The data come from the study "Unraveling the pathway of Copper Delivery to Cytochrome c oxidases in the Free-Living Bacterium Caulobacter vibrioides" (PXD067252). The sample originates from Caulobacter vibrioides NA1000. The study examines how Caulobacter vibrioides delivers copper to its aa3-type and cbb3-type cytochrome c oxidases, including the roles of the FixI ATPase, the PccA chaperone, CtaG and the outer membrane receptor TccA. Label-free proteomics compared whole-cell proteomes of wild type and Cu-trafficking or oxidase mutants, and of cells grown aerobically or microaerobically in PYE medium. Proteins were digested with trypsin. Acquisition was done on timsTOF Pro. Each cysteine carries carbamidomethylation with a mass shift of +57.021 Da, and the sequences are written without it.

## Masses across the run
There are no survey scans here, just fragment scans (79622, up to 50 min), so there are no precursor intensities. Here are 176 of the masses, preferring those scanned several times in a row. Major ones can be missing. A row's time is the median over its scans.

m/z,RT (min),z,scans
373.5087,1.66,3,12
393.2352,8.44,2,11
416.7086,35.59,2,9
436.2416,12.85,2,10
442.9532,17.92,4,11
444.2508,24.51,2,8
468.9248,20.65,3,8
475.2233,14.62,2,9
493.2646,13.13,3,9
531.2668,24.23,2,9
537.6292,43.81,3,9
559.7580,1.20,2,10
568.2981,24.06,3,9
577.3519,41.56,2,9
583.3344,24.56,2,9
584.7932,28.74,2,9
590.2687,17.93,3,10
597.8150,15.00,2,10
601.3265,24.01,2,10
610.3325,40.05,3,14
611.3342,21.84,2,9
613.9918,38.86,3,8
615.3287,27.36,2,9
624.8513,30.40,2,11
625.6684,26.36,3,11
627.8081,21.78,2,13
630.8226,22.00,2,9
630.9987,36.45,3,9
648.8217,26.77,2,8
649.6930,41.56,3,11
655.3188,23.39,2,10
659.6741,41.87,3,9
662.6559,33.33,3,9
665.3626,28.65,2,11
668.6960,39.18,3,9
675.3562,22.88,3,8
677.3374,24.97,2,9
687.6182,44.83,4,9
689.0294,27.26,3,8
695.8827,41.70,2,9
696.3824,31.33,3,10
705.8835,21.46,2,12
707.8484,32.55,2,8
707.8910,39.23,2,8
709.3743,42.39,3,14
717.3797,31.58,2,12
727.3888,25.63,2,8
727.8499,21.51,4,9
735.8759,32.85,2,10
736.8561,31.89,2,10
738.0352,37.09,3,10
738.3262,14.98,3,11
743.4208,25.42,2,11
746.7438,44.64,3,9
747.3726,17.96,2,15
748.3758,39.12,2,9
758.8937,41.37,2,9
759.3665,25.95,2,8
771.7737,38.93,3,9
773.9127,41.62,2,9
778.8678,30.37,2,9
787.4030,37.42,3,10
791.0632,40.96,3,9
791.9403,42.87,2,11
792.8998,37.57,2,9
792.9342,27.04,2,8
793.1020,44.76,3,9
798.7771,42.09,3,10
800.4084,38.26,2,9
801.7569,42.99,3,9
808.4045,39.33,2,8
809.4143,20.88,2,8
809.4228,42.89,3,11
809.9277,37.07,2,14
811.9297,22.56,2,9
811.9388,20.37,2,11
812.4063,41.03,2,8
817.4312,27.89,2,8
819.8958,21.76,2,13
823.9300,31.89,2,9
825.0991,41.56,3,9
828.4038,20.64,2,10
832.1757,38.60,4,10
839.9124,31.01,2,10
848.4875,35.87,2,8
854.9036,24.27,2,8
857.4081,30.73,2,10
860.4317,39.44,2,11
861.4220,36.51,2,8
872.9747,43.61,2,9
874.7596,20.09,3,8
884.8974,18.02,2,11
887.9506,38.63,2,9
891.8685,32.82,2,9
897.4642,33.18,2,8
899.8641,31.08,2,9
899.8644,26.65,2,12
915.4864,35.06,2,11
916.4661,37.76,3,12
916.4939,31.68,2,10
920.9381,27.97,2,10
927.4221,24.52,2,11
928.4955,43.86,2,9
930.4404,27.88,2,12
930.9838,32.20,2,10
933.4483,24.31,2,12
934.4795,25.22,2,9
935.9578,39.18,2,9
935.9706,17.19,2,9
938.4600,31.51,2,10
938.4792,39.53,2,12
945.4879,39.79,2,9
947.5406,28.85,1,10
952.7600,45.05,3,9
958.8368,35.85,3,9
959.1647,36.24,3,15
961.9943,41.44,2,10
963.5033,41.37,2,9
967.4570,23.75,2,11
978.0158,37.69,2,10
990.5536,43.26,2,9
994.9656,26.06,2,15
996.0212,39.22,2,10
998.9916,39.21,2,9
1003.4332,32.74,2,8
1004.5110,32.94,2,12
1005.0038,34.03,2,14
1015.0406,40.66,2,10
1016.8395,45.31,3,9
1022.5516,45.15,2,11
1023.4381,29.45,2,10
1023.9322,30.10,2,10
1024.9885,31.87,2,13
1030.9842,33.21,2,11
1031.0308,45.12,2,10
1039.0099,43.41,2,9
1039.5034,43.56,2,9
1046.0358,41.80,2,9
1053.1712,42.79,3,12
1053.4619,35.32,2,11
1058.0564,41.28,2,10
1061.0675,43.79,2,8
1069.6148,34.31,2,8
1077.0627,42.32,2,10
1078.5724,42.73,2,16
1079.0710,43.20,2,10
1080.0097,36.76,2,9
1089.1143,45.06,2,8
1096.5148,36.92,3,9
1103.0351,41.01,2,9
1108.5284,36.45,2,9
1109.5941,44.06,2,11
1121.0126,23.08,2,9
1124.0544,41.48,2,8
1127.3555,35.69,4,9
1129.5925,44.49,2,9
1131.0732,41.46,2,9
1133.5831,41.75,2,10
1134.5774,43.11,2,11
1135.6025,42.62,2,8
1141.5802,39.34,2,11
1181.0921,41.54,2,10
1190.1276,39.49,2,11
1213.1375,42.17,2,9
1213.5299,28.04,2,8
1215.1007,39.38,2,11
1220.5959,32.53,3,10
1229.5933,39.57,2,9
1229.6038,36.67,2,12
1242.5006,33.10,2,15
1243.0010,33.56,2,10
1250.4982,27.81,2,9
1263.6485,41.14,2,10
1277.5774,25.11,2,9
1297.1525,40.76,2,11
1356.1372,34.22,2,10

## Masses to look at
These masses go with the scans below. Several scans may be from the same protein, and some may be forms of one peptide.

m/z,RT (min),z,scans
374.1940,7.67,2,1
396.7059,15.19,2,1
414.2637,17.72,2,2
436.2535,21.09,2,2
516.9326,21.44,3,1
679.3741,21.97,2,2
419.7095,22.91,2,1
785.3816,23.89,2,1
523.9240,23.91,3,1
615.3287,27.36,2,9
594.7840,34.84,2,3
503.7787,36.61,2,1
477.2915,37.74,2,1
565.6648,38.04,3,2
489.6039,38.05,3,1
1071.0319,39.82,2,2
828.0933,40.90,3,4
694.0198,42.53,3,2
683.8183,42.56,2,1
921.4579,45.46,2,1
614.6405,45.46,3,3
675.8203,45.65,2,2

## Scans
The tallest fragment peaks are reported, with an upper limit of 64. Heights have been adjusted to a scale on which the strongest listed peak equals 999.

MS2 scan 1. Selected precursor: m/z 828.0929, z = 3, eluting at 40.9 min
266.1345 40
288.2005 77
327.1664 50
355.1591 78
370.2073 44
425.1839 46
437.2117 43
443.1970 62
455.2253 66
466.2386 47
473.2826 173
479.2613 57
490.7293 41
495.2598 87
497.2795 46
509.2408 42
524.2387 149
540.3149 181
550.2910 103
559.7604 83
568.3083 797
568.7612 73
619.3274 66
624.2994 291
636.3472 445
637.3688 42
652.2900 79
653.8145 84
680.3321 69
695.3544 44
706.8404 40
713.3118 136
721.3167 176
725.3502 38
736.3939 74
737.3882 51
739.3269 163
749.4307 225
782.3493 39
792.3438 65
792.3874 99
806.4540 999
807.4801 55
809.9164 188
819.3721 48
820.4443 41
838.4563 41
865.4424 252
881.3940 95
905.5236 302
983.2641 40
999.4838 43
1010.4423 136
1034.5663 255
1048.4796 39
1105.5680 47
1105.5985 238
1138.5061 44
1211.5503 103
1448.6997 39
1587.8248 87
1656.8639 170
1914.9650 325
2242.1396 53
Assignment: GALPTGAPAEPAADSAAEVGLYNALR
Reliability: 90%
Lower-ranked matches: none
Source protein: Glycine--tRNA ligase beta subunit (glyS, A0A0H3C804)
Fragment assignments: 288.2005 y2; 327.1664 internal PTGA; 355.1591 internal PAAD; 473.2826 y4; 479.2613 b6-H2O; 495.2598 internal PTGAPA; 497.2795 b6; 540.3149 a7; 550.2910 b7-H2O; 568.3083 b7; 619.3274 y5-NH3; 636.3472 y5; 736.3939 b9; 749.4307 y6; 806.4540 y7; 865.4424 b10; 905.5236 y8; 1034.5663 y9; 1105.5985 y10; 1448.6997 b17; 1914.9650 y19

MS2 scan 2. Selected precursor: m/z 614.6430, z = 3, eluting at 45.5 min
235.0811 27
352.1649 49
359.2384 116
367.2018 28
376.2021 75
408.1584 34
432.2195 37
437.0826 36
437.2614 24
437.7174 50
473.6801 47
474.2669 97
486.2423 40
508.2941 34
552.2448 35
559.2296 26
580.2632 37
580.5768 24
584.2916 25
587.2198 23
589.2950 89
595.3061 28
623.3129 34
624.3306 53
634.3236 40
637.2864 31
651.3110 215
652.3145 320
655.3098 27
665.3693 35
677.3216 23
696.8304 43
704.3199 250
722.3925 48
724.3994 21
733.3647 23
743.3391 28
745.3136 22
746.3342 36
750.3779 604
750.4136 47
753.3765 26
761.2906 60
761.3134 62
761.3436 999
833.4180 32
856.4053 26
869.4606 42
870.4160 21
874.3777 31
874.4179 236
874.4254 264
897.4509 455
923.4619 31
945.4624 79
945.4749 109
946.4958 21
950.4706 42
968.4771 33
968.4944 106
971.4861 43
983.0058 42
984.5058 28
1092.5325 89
Assignment: HDLVDAVFALGDDDLAR
Reliability: 99%
Lower-ranked matches: none
Source protein: Glycine--tRNA ligase beta subunit (glyS, A0A0H3C804)
Fragment assignments: 235.0811 b2-H2O; 359.2384 y3; 437.7174 y8^2; 474.2669 y4; 589.2950 y5; 623.3129 y12-NH3^2; 651.3110 b6; 704.3199 y6; 743.3391 y7-H2O; 750.3779 b7; 761.3436 y7; 874.4254 y8; 897.4509 b8; 945.4624 y9; 950.4706 b9-H2O; 968.4771 b9; 1092.5325 y10

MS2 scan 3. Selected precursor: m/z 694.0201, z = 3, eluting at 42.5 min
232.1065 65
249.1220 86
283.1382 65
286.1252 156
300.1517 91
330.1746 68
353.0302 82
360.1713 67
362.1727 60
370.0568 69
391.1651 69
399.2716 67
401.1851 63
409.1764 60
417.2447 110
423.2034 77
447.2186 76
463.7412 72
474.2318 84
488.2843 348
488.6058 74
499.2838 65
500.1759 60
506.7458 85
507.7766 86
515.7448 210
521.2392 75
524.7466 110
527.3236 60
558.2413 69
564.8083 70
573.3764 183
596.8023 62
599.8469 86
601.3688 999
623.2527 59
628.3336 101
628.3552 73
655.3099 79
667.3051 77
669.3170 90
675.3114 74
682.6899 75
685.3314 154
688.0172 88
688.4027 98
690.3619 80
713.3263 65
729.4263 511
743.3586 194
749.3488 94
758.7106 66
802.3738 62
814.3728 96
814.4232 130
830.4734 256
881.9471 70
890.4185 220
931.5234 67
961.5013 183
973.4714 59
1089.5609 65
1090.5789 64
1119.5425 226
Assignment: DALAKEDFTGAMTQLAELR
Reliability: 99%
Lower-ranked matches: none
Source protein: Glycine--tRNA ligase beta subunit (glyS, A0A0H3C804)
Fragment assignments: 249.1220 internal FT; 300.1517 b3; 417.2447 y3; 488.2843 y4; 499.2838 b5; 507.7766 y9-H2O^2; 515.7448 b10-H2O^2; 524.7466 b10^2; 601.3688 y5; 628.3336 b6; 667.3051 b13-H2O^2; 688.0172 prec-H2O^3; 729.4263 y6; 743.3586 b7; 830.4734 y7; 881.9471 y16-H2O^2; 890.4185 b8; 961.5013 y8; 973.4714 b9-H2O; 1089.5609 y10; 1119.5425 b11

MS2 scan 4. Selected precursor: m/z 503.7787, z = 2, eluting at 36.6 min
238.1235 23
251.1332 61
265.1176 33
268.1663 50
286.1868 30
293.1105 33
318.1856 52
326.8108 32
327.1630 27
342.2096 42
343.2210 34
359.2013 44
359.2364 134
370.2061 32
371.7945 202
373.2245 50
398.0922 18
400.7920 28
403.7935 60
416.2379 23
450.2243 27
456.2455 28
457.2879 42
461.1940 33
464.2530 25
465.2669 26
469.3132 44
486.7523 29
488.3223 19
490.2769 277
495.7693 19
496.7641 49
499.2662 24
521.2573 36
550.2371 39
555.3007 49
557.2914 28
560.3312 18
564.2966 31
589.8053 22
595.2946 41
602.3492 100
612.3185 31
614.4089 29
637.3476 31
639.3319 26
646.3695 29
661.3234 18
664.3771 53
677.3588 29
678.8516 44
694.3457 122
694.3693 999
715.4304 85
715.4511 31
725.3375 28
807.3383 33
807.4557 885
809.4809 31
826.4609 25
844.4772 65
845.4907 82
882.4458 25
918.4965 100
Assignment: AQIGFMIAR
Reliability: 99%
Lower-ranked matches: none
Source protein: Crossover junction endodeoxyribonuclease RuvC (ruvC, Q9A3G6)
Fragment assignments: 342.2096 y3-NH3; 359.2364 y3; 370.2061 b4; 490.2769 y4; 499.2662 b5-H2O; 637.3476 y5; 694.3693 y6; 807.4557 y7; 918.4965 y8-NH3

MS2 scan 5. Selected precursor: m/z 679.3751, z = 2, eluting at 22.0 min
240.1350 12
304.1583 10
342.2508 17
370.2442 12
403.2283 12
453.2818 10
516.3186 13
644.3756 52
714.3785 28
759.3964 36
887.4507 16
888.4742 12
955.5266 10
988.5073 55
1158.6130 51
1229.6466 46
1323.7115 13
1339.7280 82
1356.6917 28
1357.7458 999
Assignment: KAGLTQDQLVER
Reliability: 99%
Lower-ranked matches: none
Source protein: Glycine--tRNA ligase beta subunit (glyS, A0A0H3C804)
Fragment assignments: 240.1350 b3-NH3; 304.1583 y2; 342.2508 a4; 370.2442 b4; 403.2283 y3; 453.2818 b5-H2O; 516.3186 y4; 644.3756 y5; 714.3785 b7; 759.3964 y6; 887.4507 y7; 955.5266 b9; 988.5073 y8; 1158.6130 y10; 1229.6466 y11; 1357.7458 prec

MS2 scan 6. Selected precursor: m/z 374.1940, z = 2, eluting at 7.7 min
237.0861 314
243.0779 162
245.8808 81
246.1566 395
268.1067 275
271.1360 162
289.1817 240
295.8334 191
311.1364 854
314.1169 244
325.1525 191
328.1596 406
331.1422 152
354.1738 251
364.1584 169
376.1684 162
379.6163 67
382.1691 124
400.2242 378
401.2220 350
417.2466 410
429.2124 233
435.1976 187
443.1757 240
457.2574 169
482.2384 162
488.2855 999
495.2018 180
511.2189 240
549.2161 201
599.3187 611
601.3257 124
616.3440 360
Assignment: MQAQAAK
Reliability: 98%
Lower-ranked matches: none
Source protein: Glycine--tRNA ligase beta subunit (glyS, A0A0H3C804)
Fragment assignments: 243.0779 b2-NH3; 289.1817 y3; 314.1169 b3-NH3; 328.1596 internal QAQ; 331.1422 b3; 400.2242 y4-NH3; 417.2466 y4; 488.2855 y5; 599.3187 y6-NH3; 616.3440 y6

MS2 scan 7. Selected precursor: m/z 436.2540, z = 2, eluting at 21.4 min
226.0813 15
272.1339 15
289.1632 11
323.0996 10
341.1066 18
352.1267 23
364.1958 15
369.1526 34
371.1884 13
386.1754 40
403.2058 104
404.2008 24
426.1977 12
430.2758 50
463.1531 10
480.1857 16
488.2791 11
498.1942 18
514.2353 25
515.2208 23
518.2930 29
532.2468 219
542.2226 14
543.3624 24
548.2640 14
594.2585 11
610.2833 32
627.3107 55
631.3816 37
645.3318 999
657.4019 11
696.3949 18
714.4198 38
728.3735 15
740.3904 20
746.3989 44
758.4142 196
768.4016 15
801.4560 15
Assignment: IILENNR
Reliability: 99%
Lower-ranked matches: none
Source protein: Glycine--tRNA ligase beta subunit (glyS, A0A0H3C804)
Fragment assignments: 272.1339 y2-NH3; 289.1632 y2; 386.1754 y3-NH3; 403.2058 y3; 514.2353 y4-H2O; 515.2208 y4-NH3; 532.2468 y4; 645.3318 y5; 758.4142 y6

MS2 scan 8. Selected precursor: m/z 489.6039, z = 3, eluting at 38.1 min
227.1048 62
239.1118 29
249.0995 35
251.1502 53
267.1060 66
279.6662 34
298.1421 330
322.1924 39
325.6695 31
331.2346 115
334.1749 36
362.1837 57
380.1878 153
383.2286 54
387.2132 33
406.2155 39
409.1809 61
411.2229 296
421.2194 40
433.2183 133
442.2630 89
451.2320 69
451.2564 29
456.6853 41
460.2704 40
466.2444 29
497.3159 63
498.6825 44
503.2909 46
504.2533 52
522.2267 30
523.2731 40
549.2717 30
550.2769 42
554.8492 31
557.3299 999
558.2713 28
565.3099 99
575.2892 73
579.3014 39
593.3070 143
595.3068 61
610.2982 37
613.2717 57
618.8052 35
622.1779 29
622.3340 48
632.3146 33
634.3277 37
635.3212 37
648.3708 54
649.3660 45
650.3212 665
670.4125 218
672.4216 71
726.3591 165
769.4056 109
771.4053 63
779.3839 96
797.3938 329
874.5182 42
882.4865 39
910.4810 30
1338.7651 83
Assignment: EHLAAAGFLPEALK
Reliability: 99%
Lower-ranked matches: none
Source protein: Glycine--tRNA ligase beta subunit (glyS, A0A0H3C804)
Fragment assignments: 227.1048 internal PE; 239.1118 a2; 249.0995 b2-H2O; 251.1502 internal HL; 267.1060 b2; 298.1421 internal PEA; 325.6695 b7^2; 331.2346 y3; 362.1837 b3-H2O; 380.1878 b3; 411.2229 internal LPEA; 433.2183 b4-H2O; 442.2630 y4-H2O; 451.2320 b4; 460.2704 y4; 504.2533 b5-H2O; 557.3299 y5; 565.3099 a6; 575.2892 b6-H2O; 593.3070 b6; 595.3068 b12-H2O^2; 622.3340 a7; 632.3146 b7-H2O; 650.3212 b7; 670.4125 y6; 779.3839 b8-H2O; 797.3938 b8; 874.5182 y8; 882.4865 a9; 910.4810 b9

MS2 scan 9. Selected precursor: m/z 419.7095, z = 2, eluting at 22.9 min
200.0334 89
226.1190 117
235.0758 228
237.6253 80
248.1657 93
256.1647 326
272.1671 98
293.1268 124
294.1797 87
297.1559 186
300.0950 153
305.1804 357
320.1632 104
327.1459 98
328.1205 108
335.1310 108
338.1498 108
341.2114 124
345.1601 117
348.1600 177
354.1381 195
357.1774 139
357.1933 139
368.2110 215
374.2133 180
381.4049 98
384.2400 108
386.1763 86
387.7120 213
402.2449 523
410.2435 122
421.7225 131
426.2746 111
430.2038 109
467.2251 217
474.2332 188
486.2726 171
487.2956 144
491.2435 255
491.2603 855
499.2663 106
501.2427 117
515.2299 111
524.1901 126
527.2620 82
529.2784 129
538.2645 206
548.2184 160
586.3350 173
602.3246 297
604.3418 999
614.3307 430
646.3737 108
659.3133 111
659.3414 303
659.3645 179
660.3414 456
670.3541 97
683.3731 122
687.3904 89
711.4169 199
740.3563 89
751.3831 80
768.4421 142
Assignment: SM(ox)IWGTK
Reliability: 98%
Lower-ranked matches: none
Source protein: Glycine--tRNA ligase beta subunit (glyS, A0A0H3C804)
Fragment assignments: 235.0758 b2; 237.6253 y4-NH3^2; 305.1804 y3; 320.1632 a3; 348.1600 b3; 357.1933 internal IWG; 387.7120 prec-CH4SO^2; 474.2332 y4-NH3; 491.2603 y4; 527.2620 b5-CH4SO; 586.3350 y5-H2O; 604.3418 y5; 751.3831 y6

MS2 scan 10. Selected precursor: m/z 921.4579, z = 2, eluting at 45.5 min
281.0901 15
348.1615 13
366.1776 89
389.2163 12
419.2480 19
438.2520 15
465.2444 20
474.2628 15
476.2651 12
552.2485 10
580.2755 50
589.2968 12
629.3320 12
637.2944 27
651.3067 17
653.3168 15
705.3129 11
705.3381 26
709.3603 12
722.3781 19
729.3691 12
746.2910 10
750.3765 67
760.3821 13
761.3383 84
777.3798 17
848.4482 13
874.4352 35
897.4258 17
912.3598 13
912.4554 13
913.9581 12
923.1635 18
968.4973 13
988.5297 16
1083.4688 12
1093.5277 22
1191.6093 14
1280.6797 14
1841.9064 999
Same neutral mass as scan 2, at another charge and at about the same time. Recurring here: scan 2's b6, b7, b9, y4, y5, y7 and y8.
Assignment: HDLVDAVFALGDDDLAR
Reliability: 99%
Lower-ranked matches: none
Source protein: Glycine--tRNA ligase beta subunit (glyS, A0A0H3C804)
Fragment assignments: 348.1615 b3-H2O; 366.1776 b3; 389.2163 internal AVFA; 465.2444 b4; 474.2628 y4; 580.2755 b5; 589.2968 y5; 651.3067 b6; 750.3765 b7; 761.3383 y7; 874.4352 y8; 912.4554 prec-H2O^2; 968.4973 b9; 1191.6093 y11; 1841.9064 prec

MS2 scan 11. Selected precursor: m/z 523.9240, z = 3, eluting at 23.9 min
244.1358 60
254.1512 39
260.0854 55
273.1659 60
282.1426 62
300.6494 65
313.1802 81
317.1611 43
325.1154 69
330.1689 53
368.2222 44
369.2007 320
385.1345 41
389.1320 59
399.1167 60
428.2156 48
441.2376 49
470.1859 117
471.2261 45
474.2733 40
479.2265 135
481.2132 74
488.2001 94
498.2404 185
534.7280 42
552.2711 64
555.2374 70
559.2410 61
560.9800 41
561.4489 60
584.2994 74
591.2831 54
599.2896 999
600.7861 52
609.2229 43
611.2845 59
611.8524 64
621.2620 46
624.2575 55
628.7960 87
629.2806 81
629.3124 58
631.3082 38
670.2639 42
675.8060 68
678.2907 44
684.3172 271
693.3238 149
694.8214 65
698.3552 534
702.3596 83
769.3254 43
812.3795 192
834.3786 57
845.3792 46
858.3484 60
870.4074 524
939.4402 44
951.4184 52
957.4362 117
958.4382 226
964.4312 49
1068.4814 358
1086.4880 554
Assignment: AIEGIESGDVTEGHR
Reliability: 99%
Lower-ranked matches: none
Source protein: Glycine--tRNA ligase beta subunit (glyS, A0A0H3C804)
Fragment assignments: 260.0854 internal SGD; 330.1689 internal IES; 369.2007 y3; 389.1320 internal ESGD; 479.2265 y9^2; 481.2132 y4-NH3; 498.2404 y4; 591.2831 y11-H2O^2; 599.2896 y5; 628.7960 y12^2; 684.3172 y13-H2O^2; 693.3238 y13^2; 698.3552 y6; 870.4074 y8; 939.4402 y9-H2O; 957.4362 y9; 1068.4814 y10-H2O; 1086.4880 y10

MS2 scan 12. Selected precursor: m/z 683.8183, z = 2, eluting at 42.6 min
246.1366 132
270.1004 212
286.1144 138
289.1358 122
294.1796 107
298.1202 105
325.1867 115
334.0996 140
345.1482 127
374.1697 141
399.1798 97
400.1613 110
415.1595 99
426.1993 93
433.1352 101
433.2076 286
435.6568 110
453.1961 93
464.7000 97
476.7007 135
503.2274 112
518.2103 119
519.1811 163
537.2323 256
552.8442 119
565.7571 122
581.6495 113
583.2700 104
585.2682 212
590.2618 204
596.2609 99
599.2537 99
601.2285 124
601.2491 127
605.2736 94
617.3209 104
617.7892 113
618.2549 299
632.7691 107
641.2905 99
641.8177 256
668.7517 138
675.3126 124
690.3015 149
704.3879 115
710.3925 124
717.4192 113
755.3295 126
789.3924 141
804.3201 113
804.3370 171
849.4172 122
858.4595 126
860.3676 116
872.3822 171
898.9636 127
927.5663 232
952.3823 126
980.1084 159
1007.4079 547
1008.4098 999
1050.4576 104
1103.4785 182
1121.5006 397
Assignment: DAM(ox)GQVADFGLIGG
Reliability: 90%
Lower-ranked matches: none
Source protein: Glycine--tRNA ligase beta subunit (glyS, A0A0H3C804)
Fragment assignments: 433.2076 internal VADF; 590.2618 a6; 601.2285 b6-NH3; 618.2549 b6; 675.3126 prec-NH3^2; 804.3201 b8; 1008.4098 b10; 1103.4785 b11-H2O; 1121.5006 b11

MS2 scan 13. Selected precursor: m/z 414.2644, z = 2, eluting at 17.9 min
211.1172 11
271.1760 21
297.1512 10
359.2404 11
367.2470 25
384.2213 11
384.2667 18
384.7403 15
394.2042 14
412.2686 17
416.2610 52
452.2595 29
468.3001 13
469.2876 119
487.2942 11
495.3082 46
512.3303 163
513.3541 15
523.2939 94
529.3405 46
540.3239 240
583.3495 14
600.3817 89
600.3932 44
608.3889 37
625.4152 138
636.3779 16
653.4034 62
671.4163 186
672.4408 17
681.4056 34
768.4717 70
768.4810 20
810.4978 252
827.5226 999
Assignment: RAALGAIR
Reliability: 99%
Lower-ranked matches: none
Source protein: Glycine--tRNA ligase beta subunit (glyS, A0A0H3C804)
Fragment assignments: 211.1172 b2-NH3; 271.1760 y2-NH3; 359.2404 y3; 412.2686 b4; 416.2610 y4; 452.2595 b5-NH3; 469.2876 b5; 512.3303 a6; 523.2939 b6-NH3; 529.3405 y5; 540.3239 b6; 583.3495 y6-NH3; 600.3817 y6; 625.4152 a7; 636.3779 b7-NH3; 653.4034 b7; 671.4163 y7; 827.5226 prec

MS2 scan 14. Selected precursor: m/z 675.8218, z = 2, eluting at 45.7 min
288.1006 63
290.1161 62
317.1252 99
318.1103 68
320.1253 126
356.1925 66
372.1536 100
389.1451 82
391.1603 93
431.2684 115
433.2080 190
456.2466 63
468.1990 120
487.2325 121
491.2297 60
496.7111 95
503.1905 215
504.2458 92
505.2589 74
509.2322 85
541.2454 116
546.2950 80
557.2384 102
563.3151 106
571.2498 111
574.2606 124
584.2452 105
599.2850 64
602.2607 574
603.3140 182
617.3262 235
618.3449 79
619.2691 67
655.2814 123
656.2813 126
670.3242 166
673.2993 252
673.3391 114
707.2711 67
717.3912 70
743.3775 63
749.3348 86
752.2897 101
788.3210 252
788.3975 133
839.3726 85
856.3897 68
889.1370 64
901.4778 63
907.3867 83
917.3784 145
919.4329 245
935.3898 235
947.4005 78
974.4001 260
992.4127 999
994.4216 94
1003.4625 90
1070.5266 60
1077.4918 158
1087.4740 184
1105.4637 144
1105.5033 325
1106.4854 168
Against scan 12, this peptide measures about 15.99 Da lighter. Shifted by that mass: that scan's b6 to 602.2607, b8 to 788.3210, b10 to 992.4127, b11 to 1105.5033.
Assignment: DAMGQVADFGLIGG
Reliability: 99%
Lower-ranked matches: none
Source protein: Glycine--tRNA ligase beta subunit (glyS, A0A0H3C804)
Fragment assignments: 290.1161 a3; 317.1252 internal MGQ; 318.1103 b3; 320.1253 internal DFG; 356.1925 internal GQVA; 391.1603 internal ADFG; 433.2080 internal VADF; 503.1905 b5; 563.3151 y6; 574.2606 a6; 584.2452 b6-H2O; 602.2607 b6; 655.2814 b7-H2O; 673.2993 b7; 788.3210 b8; 917.3784 b9-H2O; 935.3898 b9; 974.4001 b10-H2O; 992.4127 b10; 1087.4740 b11-H2O; 1105.5033 b11

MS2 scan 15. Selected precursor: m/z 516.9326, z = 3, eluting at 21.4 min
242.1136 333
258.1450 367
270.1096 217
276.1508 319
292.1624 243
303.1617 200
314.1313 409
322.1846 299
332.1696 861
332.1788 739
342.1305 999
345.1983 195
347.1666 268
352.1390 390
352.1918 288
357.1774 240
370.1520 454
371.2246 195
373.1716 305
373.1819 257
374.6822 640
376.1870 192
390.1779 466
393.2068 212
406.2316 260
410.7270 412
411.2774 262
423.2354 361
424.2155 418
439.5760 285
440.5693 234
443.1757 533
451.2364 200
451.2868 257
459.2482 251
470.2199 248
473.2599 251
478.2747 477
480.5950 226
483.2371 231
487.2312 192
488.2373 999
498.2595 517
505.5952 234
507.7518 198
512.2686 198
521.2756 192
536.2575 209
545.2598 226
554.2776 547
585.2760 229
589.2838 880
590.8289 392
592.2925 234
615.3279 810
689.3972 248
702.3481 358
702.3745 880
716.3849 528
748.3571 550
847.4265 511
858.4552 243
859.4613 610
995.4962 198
Assignment: MTHIAHGVITPDEK
Reliability: 99%
Lower-ranked matches: none
Source protein: Crossover junction endodeoxyribonuclease RuvC (ruvC, Q9A3G6)
Fragment assignments: 258.1450 y2-H2O; 276.1508 y2; 322.1846 internal HIA; 342.1305 internal PDE; 352.1390 b3-H2O; 370.1520 b3; 373.1716 y3-H2O; 374.6822 b7^2; 423.2354 internal THIA; 424.2155 b8^2; 443.1757 internal TPDE; 459.2482 internal HIAH; 470.2199 y4-H2O; 483.2371 b4; 488.2373 y4; 498.2595 y9^2; 536.2575 b5-H2O; 554.2776 b5; 589.2838 y5; 702.3745 y6; 748.3571 b7; 847.4265 b8; 858.4552 y8; 995.4962 y9

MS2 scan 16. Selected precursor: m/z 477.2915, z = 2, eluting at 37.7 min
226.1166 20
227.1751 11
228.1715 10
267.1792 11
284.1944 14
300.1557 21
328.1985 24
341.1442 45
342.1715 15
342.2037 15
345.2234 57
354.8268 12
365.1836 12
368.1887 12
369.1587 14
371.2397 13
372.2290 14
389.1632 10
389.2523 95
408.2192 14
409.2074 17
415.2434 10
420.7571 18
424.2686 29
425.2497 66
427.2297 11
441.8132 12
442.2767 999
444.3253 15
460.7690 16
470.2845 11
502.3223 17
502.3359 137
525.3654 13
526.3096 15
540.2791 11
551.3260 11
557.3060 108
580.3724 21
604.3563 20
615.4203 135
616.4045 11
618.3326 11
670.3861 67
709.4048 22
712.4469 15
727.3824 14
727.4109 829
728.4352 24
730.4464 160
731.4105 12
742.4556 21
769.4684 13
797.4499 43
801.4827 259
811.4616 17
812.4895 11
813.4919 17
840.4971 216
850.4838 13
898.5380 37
Assignment: ILGLDPGLR
Reliability: 99%
Lower-ranked matches: none
Source protein: Crossover junction endodeoxyribonuclease RuvC (ruvC, Q9A3G6)
Fragment assignments: 227.1751 b2; 284.1944 b3; 328.1985 y3-NH3; 345.2234 y3; 420.7571 y8^2; 424.2686 y4-H2O; 425.2497 y4-NH3; 442.2767 y4; 540.2791 y5-NH3; 557.3060 y5; 670.3861 y6; 709.4048 y7-H2O; 727.4109 y7; 840.4971 y8
Likely co-fragmented peptide: GPADLLTLR/2 at m/z 478.28, with 226.1166 b3; 341.1442 b4; 389.2523 y3; 502.3359 y4; 615.4203 y5; 730.4464 y6; 801.4827 y7; 898.5380 y8

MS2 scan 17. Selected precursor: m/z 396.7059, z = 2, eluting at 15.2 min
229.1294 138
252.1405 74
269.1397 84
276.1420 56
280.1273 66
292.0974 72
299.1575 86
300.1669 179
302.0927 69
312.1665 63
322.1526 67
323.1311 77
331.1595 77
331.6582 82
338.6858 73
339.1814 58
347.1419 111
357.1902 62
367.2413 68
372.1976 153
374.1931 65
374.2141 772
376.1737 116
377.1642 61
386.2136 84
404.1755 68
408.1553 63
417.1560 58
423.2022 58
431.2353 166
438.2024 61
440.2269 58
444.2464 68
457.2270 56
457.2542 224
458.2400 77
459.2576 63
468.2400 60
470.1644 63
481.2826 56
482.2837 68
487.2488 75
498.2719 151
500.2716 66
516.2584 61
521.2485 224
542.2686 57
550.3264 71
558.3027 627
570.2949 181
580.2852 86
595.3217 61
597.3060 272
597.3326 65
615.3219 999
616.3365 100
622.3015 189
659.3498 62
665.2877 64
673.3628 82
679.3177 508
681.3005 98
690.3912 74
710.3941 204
Assignment: LGTM(ox)AQR
Reliability: 99%
Lower-ranked matches: none
Source protein: Glycine--tRNA ligase beta subunit (glyS, A0A0H3C804)
Fragment assignments: 331.1595 y6-H2O^2; 357.1902 y3-NH3; 374.2141 y3; 457.2542 y4-CH4SO; 521.2485 y4; 558.3027 y5-CH4SO; 615.3219 y6-CH4SO; 622.3015 y5; 679.3177 y6

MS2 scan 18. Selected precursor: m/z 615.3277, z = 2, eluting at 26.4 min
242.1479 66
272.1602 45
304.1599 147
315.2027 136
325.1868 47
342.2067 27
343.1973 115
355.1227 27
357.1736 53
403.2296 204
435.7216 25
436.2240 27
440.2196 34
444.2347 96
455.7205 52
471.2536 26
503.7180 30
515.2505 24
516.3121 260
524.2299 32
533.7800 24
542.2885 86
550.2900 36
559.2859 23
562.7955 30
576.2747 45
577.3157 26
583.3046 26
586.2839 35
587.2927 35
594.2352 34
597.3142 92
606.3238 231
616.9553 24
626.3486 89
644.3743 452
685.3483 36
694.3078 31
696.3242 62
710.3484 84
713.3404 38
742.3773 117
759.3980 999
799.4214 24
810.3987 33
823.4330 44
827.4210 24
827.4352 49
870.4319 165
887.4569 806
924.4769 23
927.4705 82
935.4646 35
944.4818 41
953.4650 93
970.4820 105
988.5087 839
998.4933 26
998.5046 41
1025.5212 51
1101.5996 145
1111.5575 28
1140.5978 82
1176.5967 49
Against scan 5, this peptide measures about 128.09 Da lighter. Recurring here: that scan's y2, y3, y4, y5, y6, y7 and y8. Moved by the same mass: that scan's b4 to 242.1479 (b3 here), b7 to 586.2839 (b6 here), b9 to 827.4210 (b8 here).
Assignment: AGLTQDQLVER
Reliability: 99%
Lower-ranked matches: none
Source protein: Glycine--tRNA ligase beta subunit (glyS, A0A0H3C804)
Fragment assignments: 242.1479 b3; 272.1602 internal GLT; 304.1599 y2; 315.2027 a4; 325.1868 b4-H2O; 343.1973 b4; 357.1736 internal DQL; 403.2296 y3; 435.7216 y7-NH3^2; 436.2240 y7-NH3^2 M+1; 444.2347 y7^2; 471.2536 b5; 516.3121 y4; 542.2885 y9-H2O^2; 586.2839 b6; 606.3238 prec-H2O^2; 644.3743 y5; 696.3242 b7-H2O; 742.3773 y6-NH3; 759.3980 y6; 810.3987 b8-NH3; 827.4210 b8; 870.4319 y7-NH3; 887.4569 y7; 970.4820 y8-H2O; 988.5087 y8; 1101.5996 y9; 1140.5978 y10-H2O

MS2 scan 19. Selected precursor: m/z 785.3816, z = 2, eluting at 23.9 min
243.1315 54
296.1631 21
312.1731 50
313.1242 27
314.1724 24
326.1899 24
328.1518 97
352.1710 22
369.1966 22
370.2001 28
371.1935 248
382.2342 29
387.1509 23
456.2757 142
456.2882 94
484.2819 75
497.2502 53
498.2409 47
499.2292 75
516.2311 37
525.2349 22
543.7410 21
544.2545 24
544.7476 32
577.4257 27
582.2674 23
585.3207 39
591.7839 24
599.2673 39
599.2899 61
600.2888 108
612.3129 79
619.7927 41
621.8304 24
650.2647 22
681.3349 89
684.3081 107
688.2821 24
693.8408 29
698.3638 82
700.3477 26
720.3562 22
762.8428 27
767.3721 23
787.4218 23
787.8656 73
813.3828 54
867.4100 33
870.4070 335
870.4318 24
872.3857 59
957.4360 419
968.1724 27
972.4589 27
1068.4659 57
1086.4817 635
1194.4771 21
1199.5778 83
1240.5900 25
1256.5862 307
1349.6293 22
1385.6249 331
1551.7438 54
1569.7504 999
The same neutral mass as scan 11, in a different charge state and at about the same time. The peaks in common include scan 11's y3, y4, y5, y6, y8, y9 and y10.
Assignment: AIEGIESGDVTEGHR
Reliability: 99%
Lower-ranked matches: none
Source protein: Glycine--tRNA ligase beta subunit (glyS, A0A0H3C804)
Fragment assignments: 243.1315 internal IE; 296.1631 b3-H2O; 312.1731 y2; 314.1724 b3; 352.1710 y3-NH3; 369.1966 y3; 371.1935 b4; 484.2819 b5; 498.2409 y4; 543.7410 y10^2; 582.2674 y5-NH3; 591.7839 y11-NH3^2; 599.2899 y5; 600.2888 y11^2; 619.7927 y12-H2O^2; 681.3349 y6-NH3; 684.3081 y13-H2O^2; 698.3638 y6; 700.3477 b7; 813.3828 y7; 870.4070 y8; 872.3857 b9; 957.4360 y9; 1068.4659 y10-H2O; 1086.4817 y10; 1199.5778 y11; 1240.5900 b13-H2O; 1256.5862 y12; 1385.6249 y13; 1569.7504 prec

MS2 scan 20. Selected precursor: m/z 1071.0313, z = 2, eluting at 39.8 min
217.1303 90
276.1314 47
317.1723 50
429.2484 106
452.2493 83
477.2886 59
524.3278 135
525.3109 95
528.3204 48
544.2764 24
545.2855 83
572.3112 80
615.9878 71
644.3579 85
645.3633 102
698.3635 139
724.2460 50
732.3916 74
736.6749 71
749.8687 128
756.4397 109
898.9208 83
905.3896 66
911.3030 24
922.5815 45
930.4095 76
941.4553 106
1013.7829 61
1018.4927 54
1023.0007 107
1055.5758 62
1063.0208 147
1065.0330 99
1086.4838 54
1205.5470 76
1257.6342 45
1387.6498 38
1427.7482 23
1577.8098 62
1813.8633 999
Against scan 19, this peptide measures about 571.30 Da heavier. The peaks in common include that scan's y6 and y10. Moved by the same mass: that scan's b5 to 1055.5758 (b10 here).
Assignment: EVVPFAIEGIESGDVTEGHR
Reliability: 90%
Lower-ranked matches: none
Source protein: Glycine--tRNA ligase beta subunit (glyS, A0A0H3C804)
Fragment assignments: 572.3112 b5; 698.3635 y6; 749.8687 y14^2; 756.4397 b7; 898.9208 y17-NH3^2; 1055.5758 b10; 1086.4838 y10; 1813.8633 y17

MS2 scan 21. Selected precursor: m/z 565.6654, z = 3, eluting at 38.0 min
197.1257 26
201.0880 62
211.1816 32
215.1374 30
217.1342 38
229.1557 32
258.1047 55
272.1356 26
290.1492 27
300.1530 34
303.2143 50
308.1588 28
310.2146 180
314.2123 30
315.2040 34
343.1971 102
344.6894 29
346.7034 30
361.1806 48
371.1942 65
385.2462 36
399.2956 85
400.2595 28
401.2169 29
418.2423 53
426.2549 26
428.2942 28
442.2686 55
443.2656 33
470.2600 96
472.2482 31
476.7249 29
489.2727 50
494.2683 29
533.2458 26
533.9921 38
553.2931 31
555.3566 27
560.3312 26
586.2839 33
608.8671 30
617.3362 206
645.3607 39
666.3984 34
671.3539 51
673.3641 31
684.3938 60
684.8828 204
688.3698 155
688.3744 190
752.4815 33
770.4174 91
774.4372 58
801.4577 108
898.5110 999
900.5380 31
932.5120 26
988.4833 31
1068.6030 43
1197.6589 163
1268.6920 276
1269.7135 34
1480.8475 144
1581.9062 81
Assignment: LTLVAEGLPLAQADRK
Reliability: 99%
Lower-ranked matches: none
Source protein: Glycine--tRNA ligase beta subunit (glyS, A0A0H3C804)
Fragment assignments: 197.1257 b2-H2O; 201.0880 internal AE; 215.1374 b2; 272.1356 internal DR; 300.1530 internal VAE; 303.2143 y2; 310.2146 b3-H2O; 344.6894 y6^2; 371.1942 internal AEGL; 385.2462 internal TLVA; 401.2169 y3-NH3; 418.2423 y3; 472.2482 y4-NH3; 489.2727 y4; 617.3362 y5; 671.3539 y6-NH3; 684.3938 b7; 688.3744 y6; 801.4577 y7; 898.5110 y8; 1197.6589 y11; 1268.6920 y12; 1480.8475 y14; 1581.9062 y15

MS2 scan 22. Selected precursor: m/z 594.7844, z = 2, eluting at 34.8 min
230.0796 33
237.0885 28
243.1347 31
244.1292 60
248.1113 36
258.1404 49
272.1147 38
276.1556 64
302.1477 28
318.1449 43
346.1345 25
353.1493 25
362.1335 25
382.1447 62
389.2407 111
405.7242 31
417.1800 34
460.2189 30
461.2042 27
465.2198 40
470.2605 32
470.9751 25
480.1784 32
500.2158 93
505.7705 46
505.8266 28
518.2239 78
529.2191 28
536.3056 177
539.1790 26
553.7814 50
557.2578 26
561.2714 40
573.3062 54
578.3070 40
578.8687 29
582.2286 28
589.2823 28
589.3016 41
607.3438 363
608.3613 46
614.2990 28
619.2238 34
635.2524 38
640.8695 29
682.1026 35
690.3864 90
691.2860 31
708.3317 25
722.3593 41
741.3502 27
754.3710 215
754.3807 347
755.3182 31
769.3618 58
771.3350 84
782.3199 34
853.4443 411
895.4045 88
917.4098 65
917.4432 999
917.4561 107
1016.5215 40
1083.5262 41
Assignment: DGVYM(ox)AFIEK
Reliability: 99%
Lower-ranked matches: none
Source protein: Glycine--tRNA ligase beta subunit (glyS, A0A0H3C804)
Fragment assignments: 243.1347 internal IE; 244.1292 a3; 258.1404 y2-H2O; 276.1556 y2; 382.1447 internal YM(ox)A; 389.2407 y3; 417.1800 b4-H2O; 518.2239 b5-CH4SO; 536.3056 y4; 582.2286 b5; 607.3438 y5; 635.2524 b6-H2O; 690.3864 y6-CH4SO; 754.3807 y6; 782.3199 b7-H2O; 853.4443 y7-CH4SO; 895.4045 b8-H2O; 917.4432 y7; 1016.5215 y8

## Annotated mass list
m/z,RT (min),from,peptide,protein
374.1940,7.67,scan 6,MQAQAAK,glyS
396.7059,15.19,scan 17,LGTM(ox)AQR,glyS
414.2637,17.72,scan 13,RAALGAIR,glyS
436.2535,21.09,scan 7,IILENNR,glyS
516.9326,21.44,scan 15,MTHIAHGVITPDEK,ruvC
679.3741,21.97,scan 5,KAGLTQDQLVER,glyS
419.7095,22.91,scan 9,SM(ox)IWGTK,glyS
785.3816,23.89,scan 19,AIEGIESGDVTEGHR,glyS
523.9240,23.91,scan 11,AIEGIESGDVTEGHR,glyS
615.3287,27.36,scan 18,AGLTQDQLVER,glyS
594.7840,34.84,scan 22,DGVYM(ox)AFIEK,glyS
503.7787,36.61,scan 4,AQIGFMIAR,ruvC
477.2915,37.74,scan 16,ILGLDPGLR,ruvC
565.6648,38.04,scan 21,LTLVAEGLPLAQADRK,glyS
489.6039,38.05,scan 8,EHLAAAGFLPEALK,glyS
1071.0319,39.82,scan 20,EVVPFAIEGIESGDVTEGHR,glyS
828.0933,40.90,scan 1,GALPTGAPAEPAADSAAEVGLYNALR,glyS
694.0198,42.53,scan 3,DALAKEDFTGAMTQLAELR,glyS
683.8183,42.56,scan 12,DAM(ox)GQVADFGLIGG,glyS
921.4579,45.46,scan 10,HDLVDAVFALGDDDLAR,glyS
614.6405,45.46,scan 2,HDLVDAVFALGDDDLAR,glyS
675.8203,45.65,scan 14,DAMGQVADFGLIGG,glyS

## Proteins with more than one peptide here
- Scans 1, 2, 3, 5, 6, 7, 8, 9, 10, 11, 12, 13, 14, 17, 18, 19, 20, 21 and 22: 16 peptides of Glycine--tRNA ligase beta subunit (glyS, A0A0H3C804). These scans cover residues 17-23, 31-44, 52-67, 88-109, 134-140, 158-177, 347-353, 471-485, 544-560, 598-623, 631-649 and 679-692 of its 692 residues.
- Scans 4, 15 and 16: 3 peptides of Crossover junction endodeoxyribonuclease RuvC (ruvC, Q9A3G6). These scans cover residues 11-19, 33-46 and 128-136 of its 169 residues.